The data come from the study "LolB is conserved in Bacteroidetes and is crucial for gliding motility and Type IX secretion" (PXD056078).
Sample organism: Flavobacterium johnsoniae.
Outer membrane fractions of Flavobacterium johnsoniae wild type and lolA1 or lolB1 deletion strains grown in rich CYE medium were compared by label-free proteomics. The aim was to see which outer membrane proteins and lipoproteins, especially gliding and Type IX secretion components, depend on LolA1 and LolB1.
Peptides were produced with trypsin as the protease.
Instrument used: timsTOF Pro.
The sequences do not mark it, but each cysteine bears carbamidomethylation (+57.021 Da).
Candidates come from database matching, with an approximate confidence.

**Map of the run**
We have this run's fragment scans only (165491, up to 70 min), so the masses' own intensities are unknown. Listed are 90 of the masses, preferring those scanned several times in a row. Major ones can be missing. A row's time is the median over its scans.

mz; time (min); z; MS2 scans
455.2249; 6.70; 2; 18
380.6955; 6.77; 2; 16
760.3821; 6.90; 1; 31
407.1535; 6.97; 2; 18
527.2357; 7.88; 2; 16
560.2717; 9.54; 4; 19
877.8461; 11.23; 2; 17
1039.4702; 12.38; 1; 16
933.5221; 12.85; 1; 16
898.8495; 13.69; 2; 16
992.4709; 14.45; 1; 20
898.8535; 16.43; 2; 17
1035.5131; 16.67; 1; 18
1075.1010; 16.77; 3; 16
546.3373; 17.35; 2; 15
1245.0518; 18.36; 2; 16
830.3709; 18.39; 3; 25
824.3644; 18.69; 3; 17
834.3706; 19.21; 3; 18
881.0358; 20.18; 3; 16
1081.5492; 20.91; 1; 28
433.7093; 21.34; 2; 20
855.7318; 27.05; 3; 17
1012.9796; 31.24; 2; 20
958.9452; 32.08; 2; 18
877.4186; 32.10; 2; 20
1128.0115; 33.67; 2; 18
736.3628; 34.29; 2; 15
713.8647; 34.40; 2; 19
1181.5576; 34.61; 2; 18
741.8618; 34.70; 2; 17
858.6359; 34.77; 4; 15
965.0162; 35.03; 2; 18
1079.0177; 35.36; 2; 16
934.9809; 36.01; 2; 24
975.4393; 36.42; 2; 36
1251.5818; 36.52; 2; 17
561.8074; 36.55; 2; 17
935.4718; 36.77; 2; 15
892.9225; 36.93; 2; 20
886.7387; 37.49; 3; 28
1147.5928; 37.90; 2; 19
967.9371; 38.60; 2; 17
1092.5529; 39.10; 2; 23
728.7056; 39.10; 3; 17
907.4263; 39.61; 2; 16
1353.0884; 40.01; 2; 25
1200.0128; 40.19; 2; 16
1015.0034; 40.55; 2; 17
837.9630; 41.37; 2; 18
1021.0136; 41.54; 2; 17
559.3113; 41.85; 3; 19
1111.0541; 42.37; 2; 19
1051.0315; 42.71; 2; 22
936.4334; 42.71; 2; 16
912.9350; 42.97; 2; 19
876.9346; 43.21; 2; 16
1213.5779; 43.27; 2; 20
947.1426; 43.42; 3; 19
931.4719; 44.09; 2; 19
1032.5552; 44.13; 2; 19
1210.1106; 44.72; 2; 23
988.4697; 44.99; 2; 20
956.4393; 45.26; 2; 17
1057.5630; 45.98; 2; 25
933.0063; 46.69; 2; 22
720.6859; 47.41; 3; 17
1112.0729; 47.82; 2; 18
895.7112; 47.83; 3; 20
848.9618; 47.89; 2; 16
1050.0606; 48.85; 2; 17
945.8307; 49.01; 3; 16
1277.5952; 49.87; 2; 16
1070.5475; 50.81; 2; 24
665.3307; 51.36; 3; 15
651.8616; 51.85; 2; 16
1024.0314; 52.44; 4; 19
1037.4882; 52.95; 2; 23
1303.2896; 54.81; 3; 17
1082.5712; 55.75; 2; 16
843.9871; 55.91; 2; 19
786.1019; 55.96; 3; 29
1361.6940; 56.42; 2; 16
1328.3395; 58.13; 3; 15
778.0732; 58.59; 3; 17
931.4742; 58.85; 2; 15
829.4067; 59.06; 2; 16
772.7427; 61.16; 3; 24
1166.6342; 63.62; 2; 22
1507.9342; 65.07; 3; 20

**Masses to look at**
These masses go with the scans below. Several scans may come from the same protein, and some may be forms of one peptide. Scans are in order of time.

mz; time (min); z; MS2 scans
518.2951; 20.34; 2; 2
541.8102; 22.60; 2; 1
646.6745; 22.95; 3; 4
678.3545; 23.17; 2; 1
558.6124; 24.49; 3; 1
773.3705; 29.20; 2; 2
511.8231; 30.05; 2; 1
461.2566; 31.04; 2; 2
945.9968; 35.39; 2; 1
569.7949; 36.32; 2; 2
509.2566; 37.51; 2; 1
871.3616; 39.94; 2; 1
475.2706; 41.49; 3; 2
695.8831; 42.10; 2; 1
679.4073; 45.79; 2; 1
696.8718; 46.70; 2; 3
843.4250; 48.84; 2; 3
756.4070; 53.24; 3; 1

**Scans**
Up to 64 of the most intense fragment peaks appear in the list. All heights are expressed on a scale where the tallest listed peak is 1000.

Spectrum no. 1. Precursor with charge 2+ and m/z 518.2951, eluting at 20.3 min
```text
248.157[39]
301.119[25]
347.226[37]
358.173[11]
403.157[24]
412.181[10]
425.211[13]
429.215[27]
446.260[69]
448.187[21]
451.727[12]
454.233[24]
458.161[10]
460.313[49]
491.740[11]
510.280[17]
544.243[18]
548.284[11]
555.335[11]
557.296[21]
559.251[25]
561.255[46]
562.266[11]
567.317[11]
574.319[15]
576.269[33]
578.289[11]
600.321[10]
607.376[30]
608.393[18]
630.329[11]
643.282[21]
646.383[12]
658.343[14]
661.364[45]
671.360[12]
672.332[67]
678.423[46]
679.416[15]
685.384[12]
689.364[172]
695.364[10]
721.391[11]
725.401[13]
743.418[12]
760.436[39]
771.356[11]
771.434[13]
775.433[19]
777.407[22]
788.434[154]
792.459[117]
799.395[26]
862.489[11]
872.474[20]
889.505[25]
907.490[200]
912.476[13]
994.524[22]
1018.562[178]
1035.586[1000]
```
What each peak is:
y2	248.157
y3	347.226
y4	460.313
y5	607.376
y6	678.423
y7	792.459
y8	907.490
b3	358.173
b4	429.215
b5	576.269
b6	689.364
b7	788.434
y7-NH3	775.433
b4-NH3	412.181
b5-NH3	559.251
b6-H2O	671.360
b6-NH3	672.332
a5	548.284
a6	661.364
a7	760.436
precursor	1035.586
Peptide call: KDNAFLVTK (almost certain)

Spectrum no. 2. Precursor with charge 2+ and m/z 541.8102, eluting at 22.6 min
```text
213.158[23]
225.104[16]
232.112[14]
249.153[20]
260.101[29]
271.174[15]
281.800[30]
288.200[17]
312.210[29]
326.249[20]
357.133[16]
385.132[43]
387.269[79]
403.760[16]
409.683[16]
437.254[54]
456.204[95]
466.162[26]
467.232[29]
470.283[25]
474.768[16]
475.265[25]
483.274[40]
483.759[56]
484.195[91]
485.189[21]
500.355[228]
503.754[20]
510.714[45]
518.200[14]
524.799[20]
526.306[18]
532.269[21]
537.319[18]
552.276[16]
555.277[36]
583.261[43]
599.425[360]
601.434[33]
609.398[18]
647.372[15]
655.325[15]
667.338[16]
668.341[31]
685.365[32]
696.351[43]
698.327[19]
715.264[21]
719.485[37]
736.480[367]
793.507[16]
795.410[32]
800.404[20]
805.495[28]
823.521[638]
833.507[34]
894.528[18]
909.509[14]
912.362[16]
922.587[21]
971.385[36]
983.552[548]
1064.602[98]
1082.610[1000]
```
What each peak is:
y2	288.200
y3	387.269
y4	500.355
y5	599.425
y6	736.480
y7	823.521
y8	983.552
b4	484.195
b5	583.261
b6	696.351
b7	795.410
y2-NH3	271.174
y7-H2O	805.495
y8-H2O²⁺	483.274
y8-NH3²⁺	483.759
a2	232.112
a4	456.204
precursor	1082.610
internal VI	213.158
Peptide call: VCSHVIVLR (almost certain)

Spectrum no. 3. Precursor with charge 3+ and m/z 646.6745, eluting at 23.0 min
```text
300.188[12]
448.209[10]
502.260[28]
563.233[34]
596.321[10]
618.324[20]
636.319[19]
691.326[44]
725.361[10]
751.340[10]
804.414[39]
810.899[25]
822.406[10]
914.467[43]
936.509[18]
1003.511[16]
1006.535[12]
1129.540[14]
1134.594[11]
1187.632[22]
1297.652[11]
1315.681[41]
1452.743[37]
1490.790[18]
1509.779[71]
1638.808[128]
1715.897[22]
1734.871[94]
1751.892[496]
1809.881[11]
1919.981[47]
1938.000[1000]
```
What each peak is:
y4	448.209
y5	563.233
y6	691.326
y7	804.414
y9	1003.511
y9²⁺	502.260
y11	1187.632
y12	1315.681
y13	1452.743
y14	1509.779
y15	1638.808
y16	1751.892
b3	300.188
b8	822.406
b10	1006.535
b11	1134.594
b14	1490.790
b16	1734.871
y8-H2O	914.467
y12-H2O	1297.652
y15-H2O²⁺	810.899
precursor	1938.000
Peptide call: SVLEGHQAIAQIKDEDGK (almost certain)

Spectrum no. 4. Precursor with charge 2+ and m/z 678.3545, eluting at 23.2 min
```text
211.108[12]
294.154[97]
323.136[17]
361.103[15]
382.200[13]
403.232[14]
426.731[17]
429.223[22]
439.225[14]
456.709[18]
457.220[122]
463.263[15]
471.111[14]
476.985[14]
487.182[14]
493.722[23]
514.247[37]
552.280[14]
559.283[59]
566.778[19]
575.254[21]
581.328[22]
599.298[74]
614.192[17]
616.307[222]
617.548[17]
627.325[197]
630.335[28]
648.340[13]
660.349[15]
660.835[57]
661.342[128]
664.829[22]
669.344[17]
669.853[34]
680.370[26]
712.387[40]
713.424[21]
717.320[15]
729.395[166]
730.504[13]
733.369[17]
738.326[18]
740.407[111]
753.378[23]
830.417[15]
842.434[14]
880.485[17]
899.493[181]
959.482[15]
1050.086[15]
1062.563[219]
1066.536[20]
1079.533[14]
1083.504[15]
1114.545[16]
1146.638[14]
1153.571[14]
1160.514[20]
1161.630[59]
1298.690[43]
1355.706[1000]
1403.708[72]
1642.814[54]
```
What each peak is:
y6	559.283
y7	616.307
y8	729.395
y10	899.493
y11	1062.563
y12	1161.630
y12²⁺	581.328
y13	1298.690
b3	294.154
b4	457.220
b5	514.247
b6	627.325
b7	740.407
a4	429.223
precursor-H2O²⁺	669.344
precursor-NH3²⁺	669.853
precursor	1355.706
Peptide call: GHVYGILGPNGSGK (almost certain)

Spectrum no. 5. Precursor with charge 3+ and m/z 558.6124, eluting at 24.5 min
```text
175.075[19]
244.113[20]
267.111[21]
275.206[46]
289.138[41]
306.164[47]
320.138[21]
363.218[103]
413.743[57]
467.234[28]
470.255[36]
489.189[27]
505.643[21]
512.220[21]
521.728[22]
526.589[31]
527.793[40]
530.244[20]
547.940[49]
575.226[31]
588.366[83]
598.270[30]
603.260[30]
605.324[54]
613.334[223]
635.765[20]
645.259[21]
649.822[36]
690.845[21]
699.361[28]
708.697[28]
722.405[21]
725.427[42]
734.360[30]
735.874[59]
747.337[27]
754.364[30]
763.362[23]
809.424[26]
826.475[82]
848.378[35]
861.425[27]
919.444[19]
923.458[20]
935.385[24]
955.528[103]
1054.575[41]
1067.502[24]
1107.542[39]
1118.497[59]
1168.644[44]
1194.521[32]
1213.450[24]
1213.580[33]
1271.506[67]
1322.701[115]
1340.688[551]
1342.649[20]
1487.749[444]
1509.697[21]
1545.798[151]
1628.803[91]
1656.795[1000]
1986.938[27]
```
What each peak is:
y2	275.206
y5	588.366
y6	725.427
y6²⁺	363.218
y7	826.475
y7²⁺	413.743
y8	955.528
y9	1054.575
y9²⁺	527.793
y10	1168.644
y11²⁺	613.334
y12	1340.688
y13	1487.749
y13-NH3²⁺	735.874
b13-H2O	1509.697
a2	306.164
Peptide call: WFDGNVETHEALKK (almost certain)

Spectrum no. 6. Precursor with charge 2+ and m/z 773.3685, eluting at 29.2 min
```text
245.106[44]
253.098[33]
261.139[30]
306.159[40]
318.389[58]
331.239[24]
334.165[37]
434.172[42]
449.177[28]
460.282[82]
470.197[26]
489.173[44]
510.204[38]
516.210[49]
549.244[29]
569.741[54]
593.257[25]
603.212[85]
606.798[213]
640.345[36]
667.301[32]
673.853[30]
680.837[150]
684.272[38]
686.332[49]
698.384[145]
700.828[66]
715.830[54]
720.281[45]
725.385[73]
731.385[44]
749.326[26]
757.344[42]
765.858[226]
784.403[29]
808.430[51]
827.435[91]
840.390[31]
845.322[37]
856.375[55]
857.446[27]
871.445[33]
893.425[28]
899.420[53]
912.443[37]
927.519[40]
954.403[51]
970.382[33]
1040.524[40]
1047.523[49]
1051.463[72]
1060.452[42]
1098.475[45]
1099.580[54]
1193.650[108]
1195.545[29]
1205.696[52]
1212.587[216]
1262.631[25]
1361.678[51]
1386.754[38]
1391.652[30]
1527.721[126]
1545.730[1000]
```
Compared with scan 5, the neutral mass is about 128.09 Da lighter. Moved by the same mass: scan 5's y5 to 460.282 (y4 here), y7 to 698.384 (y6 here), y8 to 827.435 (y7 here), y12 to 1212.587 (y11 here).
What each peak is:
y3	331.239
y4	460.282
y6	698.384
y7	827.435
y9	1040.524
y11	1212.587
y11²⁺	606.798
b3	449.177
y11-NH3	1195.545
b5-NH3	603.212
a2	306.159
precursor	1545.730
Peptide call: WFDGNVETHEALK (almost certain)

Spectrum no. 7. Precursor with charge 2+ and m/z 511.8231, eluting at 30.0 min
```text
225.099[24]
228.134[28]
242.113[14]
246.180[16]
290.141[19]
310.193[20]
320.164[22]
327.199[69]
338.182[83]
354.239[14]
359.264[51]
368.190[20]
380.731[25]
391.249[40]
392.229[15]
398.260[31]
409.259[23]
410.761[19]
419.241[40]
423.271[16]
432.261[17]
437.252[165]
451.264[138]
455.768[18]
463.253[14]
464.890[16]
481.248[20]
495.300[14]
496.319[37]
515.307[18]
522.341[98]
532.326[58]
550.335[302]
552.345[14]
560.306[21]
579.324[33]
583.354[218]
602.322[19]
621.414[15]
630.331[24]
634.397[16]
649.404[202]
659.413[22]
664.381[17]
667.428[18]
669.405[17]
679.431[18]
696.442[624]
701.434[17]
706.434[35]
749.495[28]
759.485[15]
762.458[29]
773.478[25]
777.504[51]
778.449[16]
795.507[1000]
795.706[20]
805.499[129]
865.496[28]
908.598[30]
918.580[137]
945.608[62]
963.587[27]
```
What each peak is:
y2	246.180
y3	359.264
y4	496.319
y5	583.354
y6	696.442
y7	795.507
y7²⁺	398.260
y8	908.598
b2	228.134
b3	327.199
b6	664.381
y7-H2O	777.504
internal SH	225.099
internal LSH	338.182
internal VLSH	437.252
internal LSHL	451.264
Peptide call: NIVLSHLVK (almost certain)

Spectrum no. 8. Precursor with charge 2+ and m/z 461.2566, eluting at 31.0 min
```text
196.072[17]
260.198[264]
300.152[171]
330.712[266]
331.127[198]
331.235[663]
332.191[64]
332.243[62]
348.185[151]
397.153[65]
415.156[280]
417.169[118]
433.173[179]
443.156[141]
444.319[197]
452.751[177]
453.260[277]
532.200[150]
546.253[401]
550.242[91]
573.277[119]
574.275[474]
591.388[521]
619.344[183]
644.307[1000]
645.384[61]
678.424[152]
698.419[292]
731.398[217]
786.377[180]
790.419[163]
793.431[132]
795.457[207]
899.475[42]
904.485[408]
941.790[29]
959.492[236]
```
What each peak is:
y2	260.198
y3	331.235
y4	444.319
y5	591.388
y6	678.424
b3	331.127
y6-H2O²⁺	330.712
b6-H2O	644.307
Peptide call: QDSFIAIK (almost certain)

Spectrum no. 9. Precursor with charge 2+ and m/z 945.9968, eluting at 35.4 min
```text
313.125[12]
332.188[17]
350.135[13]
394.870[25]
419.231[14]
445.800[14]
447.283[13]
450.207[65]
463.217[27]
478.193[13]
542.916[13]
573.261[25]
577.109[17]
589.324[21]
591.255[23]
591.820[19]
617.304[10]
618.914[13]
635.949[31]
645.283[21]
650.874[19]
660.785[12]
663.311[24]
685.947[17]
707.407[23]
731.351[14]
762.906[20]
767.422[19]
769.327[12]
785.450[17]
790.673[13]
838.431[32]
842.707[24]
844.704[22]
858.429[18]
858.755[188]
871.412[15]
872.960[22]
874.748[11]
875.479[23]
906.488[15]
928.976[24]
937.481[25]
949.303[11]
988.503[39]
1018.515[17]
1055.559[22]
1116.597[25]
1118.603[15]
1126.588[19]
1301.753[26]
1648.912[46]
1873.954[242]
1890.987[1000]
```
What each peak is:
y3	332.188
y6	589.324
y10	988.503
y11	1116.597
y13²⁺	650.874
y14²⁺	707.407
b4	478.193
b9	1018.515
b17²⁺	872.960
b5-H2O	573.261
b6-NH3	645.283
precursor-NH3²⁺	937.481
precursor	1890.987
Peptide call: QDSFIAIKDGVQGSLNAK (highly likely)

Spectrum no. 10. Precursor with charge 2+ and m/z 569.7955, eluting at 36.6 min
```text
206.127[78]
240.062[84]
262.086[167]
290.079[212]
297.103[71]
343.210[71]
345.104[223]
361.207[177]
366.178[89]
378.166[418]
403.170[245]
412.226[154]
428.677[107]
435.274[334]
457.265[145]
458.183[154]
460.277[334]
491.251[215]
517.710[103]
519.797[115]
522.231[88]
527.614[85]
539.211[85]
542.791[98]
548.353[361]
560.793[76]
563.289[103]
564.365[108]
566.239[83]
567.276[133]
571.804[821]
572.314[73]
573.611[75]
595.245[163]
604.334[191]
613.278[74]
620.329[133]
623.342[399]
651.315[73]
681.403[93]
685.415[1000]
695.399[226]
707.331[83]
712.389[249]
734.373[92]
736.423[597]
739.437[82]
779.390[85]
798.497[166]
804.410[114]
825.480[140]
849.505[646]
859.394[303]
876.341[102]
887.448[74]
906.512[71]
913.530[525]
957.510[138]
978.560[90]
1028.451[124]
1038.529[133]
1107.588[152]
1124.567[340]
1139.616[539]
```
What each peak is:
y3	361.207
y4	460.277
y5	623.342
y6	736.423
y7	849.505
y8	978.560
b2	290.079
b3	403.170
a2	262.086
precursor-H2O²⁺	560.793
internal YVD	378.166
internal LYVD	491.251
Peptide call: CELLYVDVK (almost certain)

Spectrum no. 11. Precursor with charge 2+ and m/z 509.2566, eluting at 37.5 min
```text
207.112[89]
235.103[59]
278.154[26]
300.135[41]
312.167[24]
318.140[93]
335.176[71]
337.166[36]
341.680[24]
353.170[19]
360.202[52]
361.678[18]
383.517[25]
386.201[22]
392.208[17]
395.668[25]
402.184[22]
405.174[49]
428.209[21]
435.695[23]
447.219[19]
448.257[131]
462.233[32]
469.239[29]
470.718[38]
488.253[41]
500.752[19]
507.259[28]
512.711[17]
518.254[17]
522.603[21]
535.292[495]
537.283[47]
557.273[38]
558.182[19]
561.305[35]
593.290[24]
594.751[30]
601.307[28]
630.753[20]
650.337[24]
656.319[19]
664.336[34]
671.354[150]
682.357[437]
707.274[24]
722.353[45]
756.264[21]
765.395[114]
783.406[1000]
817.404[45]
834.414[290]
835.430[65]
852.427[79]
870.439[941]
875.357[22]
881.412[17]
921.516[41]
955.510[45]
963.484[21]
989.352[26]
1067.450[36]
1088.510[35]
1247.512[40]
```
What each peak is:
y2	278.154
y3	335.176
y4	448.257
y5	535.292
y6	682.357
y6²⁺	341.680
y7	783.406
y7²⁺	392.208
y8	870.439
y7-H2O	765.395
y8-H2O	852.427
b3-H2O	318.140
b7-H2O	722.353
a2	207.112
precursor-NH3²⁺	500.752
Peptide call: FSTFSLGMK (almost certain)

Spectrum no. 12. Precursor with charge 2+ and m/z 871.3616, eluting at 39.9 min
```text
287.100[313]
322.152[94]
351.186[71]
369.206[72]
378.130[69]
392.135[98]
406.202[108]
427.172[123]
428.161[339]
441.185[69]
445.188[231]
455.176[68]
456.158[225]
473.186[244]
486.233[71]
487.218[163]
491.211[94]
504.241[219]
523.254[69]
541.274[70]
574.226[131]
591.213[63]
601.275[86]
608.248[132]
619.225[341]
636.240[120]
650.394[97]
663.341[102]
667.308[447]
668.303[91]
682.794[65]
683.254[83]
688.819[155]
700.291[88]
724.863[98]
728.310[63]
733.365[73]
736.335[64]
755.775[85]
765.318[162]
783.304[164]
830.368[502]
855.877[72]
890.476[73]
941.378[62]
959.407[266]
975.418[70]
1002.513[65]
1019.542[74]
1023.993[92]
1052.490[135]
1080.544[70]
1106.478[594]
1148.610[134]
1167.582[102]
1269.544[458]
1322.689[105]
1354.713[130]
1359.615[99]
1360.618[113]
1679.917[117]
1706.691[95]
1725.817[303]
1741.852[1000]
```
What each peak is:
y4	504.241
y5	667.308
y6	830.368
y7	959.407
y8	1106.478
y9	1269.544
y10²⁺	728.310
b3	287.100
b4	473.186
b5	636.240
b6	783.304
y4-H2O	486.233
y4-NH3	487.218
b4-H2O	455.176
b4-NH3	456.158
b5-NH3	619.225
a5	608.248
Peptide call: DNGWYFEYYQNDK (almost certain)

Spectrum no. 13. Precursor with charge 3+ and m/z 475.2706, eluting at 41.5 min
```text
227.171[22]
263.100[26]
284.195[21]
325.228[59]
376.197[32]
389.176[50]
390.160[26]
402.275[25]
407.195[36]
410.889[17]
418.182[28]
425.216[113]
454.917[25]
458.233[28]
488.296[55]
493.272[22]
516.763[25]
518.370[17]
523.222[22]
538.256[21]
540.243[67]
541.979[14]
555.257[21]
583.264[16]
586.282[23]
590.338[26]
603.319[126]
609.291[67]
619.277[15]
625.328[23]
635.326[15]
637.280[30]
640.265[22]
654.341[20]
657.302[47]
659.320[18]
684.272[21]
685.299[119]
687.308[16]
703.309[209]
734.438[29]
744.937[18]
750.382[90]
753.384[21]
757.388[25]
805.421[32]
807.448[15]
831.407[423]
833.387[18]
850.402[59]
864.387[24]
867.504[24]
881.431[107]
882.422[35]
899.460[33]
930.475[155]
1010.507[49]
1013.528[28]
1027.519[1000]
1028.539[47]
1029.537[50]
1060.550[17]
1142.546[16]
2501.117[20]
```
What each peak is:
y3	425.216
y4	540.243
y5	703.309
y6	831.407
y7	930.475
y8	1027.519
b3	284.195
y4-NH3	523.222
y5-H2O	685.299
y6-H2O²⁺	407.195
y8-NH3	1010.507
internal DF	263.100
internal PVKYDF	750.382
Peptide call: AVIIPVKYDFMK (almost certain)

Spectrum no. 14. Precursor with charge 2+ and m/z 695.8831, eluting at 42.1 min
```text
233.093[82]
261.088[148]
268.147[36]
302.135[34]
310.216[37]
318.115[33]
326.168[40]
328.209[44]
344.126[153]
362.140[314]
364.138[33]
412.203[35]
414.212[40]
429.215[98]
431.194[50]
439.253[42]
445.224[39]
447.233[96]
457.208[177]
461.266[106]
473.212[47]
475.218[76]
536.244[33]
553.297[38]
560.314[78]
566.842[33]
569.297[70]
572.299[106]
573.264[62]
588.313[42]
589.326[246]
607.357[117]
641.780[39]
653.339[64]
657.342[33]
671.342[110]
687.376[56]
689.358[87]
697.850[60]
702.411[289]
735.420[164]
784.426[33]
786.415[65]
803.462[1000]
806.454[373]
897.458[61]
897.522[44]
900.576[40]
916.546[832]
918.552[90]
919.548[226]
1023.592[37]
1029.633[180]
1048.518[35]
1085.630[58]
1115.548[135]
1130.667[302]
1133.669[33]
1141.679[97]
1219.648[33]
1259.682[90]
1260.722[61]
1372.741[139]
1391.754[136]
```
What each peak is:
y4	461.266
y5	589.326
y6	702.411
y7	803.462
y8	916.546
y9	1029.633
y10	1130.667
b2	261.088
b3	362.140
b4	475.218
b5	588.313
b6	689.358
y5-NH3	572.299
b3-H2O	344.126
b4-H2O	457.208
b6-H2O	671.342
b7-H2O	784.426
a2	233.093
a5	560.314
precursor-NH3²⁺	687.376
Peptide call: METILTIQNLSK (almost certain)
Looks chimeric with: TANWLAQGYVLR [z=2] - b4 473.212, y5 607.357, y7 806.454, y10 1219.648

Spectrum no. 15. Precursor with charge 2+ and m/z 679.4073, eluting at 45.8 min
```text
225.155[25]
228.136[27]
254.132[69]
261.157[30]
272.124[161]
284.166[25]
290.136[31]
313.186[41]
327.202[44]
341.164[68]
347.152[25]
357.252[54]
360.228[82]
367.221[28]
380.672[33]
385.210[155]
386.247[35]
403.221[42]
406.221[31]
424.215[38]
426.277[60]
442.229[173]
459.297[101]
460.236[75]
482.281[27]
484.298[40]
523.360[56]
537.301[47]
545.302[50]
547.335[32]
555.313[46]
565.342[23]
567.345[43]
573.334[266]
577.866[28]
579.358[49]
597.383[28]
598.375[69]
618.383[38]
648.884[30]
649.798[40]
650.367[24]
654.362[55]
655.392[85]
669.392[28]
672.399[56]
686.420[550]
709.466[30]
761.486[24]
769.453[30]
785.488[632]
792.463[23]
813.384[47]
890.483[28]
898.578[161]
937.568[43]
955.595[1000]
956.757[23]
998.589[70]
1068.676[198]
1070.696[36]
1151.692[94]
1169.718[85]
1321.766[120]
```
What each peak is:
y2	261.157
y3	360.228
y4	459.297
y6	686.420
y8	898.578
y9	955.595
y10	1068.676
y11	1169.718
b3	290.136
b4	403.221
b5	460.236
b6	573.334
b7	672.399
b8	785.488
b10	998.589
y6-NH3	669.392
y11-H2O	1151.692
b3-H2O	272.124
b4-H2O	385.210
b5-H2O	442.229
b6-H2O	555.313
internal LN	228.136
internal NVV	313.186
internal VLN	327.202
Peptide call: STTLGIVLNVVNK (almost certain)

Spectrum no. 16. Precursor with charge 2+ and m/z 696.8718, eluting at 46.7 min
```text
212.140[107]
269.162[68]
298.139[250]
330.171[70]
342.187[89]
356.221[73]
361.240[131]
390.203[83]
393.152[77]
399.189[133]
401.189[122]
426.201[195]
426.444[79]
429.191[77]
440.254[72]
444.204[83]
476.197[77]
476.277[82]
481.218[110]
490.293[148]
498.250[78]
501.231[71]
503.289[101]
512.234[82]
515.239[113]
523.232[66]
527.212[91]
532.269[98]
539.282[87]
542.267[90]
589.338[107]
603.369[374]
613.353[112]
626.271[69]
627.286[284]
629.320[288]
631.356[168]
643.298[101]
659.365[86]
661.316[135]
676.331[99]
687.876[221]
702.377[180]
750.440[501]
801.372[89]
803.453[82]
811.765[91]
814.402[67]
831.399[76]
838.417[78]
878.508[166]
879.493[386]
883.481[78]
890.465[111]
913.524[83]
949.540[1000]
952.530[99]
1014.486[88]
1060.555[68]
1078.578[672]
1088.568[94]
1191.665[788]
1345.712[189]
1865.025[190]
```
What each peak is:
y3	361.240
y4	490.293
y5	603.369
y6	750.440
y7	878.508
y8	949.540
y9	1078.578
y10	1191.665
b4	444.204
b5	515.239
b6	643.298
y9-H2O	1060.555
b3-NH3	298.139
b4-H2O	426.201
b6-NH3	626.271
b9-H2O	1014.486
precursor-H2O²⁺	687.876
internal LEL	356.221
internal FLE	390.203
internal FLEL	503.289
Peptide call: NSLEAQFLELTK (almost certain)

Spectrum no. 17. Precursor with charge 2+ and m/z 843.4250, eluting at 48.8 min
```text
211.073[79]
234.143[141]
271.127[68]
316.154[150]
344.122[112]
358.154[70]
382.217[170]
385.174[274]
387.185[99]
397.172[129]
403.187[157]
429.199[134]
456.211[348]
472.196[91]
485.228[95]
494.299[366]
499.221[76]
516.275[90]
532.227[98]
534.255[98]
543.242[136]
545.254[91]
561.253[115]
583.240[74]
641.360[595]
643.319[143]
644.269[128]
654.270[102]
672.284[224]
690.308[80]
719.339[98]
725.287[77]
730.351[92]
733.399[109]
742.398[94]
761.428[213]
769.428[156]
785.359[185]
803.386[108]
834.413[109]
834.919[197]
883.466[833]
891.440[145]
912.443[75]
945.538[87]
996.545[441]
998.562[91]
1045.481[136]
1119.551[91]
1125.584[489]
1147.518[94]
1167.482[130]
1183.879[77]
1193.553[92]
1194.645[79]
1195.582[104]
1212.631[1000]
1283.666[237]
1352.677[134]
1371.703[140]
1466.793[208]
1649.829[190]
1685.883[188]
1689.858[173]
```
What each peak is:
y2	234.143
y4	494.299
y5	641.360
y6	769.428
y7	883.466
y8	996.545
y9	1125.584
y10	1212.631
y11	1283.666
y13²⁺	742.398
b3	316.154
b4	403.187
b6	561.253
b8	803.386
b10	1045.481
y10-NH3	1195.582
y12-H2O	1352.677
y13-H2O²⁺	733.399
b4-H2O	385.174
b5-H2O	456.211
b6-H2O	543.242
b7-H2O	672.284
b8-H2O	785.359
precursor-H2O²⁺	834.413
precursor-NH3²⁺	834.919
Peptide call: SDLSASELNQFLFSK (almost certain)

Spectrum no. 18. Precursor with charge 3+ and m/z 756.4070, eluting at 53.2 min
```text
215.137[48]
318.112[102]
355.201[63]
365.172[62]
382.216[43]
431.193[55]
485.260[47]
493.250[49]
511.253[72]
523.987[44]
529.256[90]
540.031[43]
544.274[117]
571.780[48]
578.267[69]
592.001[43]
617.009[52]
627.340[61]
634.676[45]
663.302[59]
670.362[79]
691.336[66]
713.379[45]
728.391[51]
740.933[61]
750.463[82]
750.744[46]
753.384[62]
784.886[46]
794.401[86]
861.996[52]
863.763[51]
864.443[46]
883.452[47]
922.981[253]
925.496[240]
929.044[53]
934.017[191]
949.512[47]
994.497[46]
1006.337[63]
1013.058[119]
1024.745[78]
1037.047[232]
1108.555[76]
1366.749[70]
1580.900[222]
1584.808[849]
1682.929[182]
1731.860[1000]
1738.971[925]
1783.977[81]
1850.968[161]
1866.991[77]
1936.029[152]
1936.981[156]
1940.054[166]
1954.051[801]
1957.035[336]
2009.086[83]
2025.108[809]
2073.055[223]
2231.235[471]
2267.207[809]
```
What each peak is:
y11²⁺	627.340
y12	1366.749
y14	1580.900
y16	1738.971
y17	1866.991
y17²⁺	934.017
y18	1954.051
y19	2025.108
y19²⁺	1013.058
b5	529.256
y17-NH3²⁺	925.496
y18-H2O	1936.029
b5-H2O	511.253
b9-H2O	883.452
a2	215.137
precursor-NH3³⁺	750.744
precursor	2267.207
Peptide call: EIASQGTTILLASHLLDEVEK (highly likely)

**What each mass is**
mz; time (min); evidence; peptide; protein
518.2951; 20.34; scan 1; KDNAFLVTK; Uncharacterized protein (A5FMX9)
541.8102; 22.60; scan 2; VCSHVIVLR; ABC transporter related (A5FA38)
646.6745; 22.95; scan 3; SVLEGHQAIAQIKDEDGK; ABC transporter related (A5FA38)
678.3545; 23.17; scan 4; GHVYGILGPNGSGK; ABC transporter related (A5FA38)
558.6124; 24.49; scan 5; WFDGNVETHEALKK; ABC transporter related (A5FA38)
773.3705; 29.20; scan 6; WFDGNVETHEALK; ABC transporter related (A5FA38)
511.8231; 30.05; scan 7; NIVLSHLVK; ABC transporter related (A5FA38)
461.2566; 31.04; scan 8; QDSFIAIK; Uncharacterized protein (A5FMX9)
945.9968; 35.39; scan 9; QDSFIAIKDGVQGSLNAK; Uncharacterized protein (A5FMX9)
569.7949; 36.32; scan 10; CELLYVDVK; Uncharacterized protein (A5FMX9)
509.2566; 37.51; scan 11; FSTFSLGMK; ABC transporter related (A5FA38)
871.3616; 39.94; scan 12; DNGWYFEYYQNDK; Uncharacterized protein (A5FMX9)
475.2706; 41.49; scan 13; AVIIPVKYDFMK; Uncharacterized protein (A5FMX9)
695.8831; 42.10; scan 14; METILTIQNLSK; ABC transporter related (A5FA38)
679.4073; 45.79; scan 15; STTLGIVLNVVNK; ABC transporter related (A5FA38)
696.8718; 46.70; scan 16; NSLEAQFLELTK; ABC transporter related (A5FA38)
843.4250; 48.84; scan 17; SDLSASELNQFLFSK; ABC transporter related (A5FA38)
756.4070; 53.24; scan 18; EIASQGTTILLASHLLDEVEK; ABC transporter related (A5FA38)

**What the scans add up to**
- Scans 1, 8, 9, 10, 12 and 13: 6 peptides of Uncharacterized protein (Fjoh_0411, A5FMX9). These scans cover residues 26-37, 74-91 and 204-234 of its 244 residues.
- Scans 2, 3, 4, 5, 6, 7, 11, 14, 15, 16, 17 and 18: 12 peptides of ABC transporter related (Fjoh_4932, A5FA38). These scans cover residues 1-12, 30-56, 63-76, 127-135, 174-203, 235-252, 259-282 and 285-296 of its 302 residues.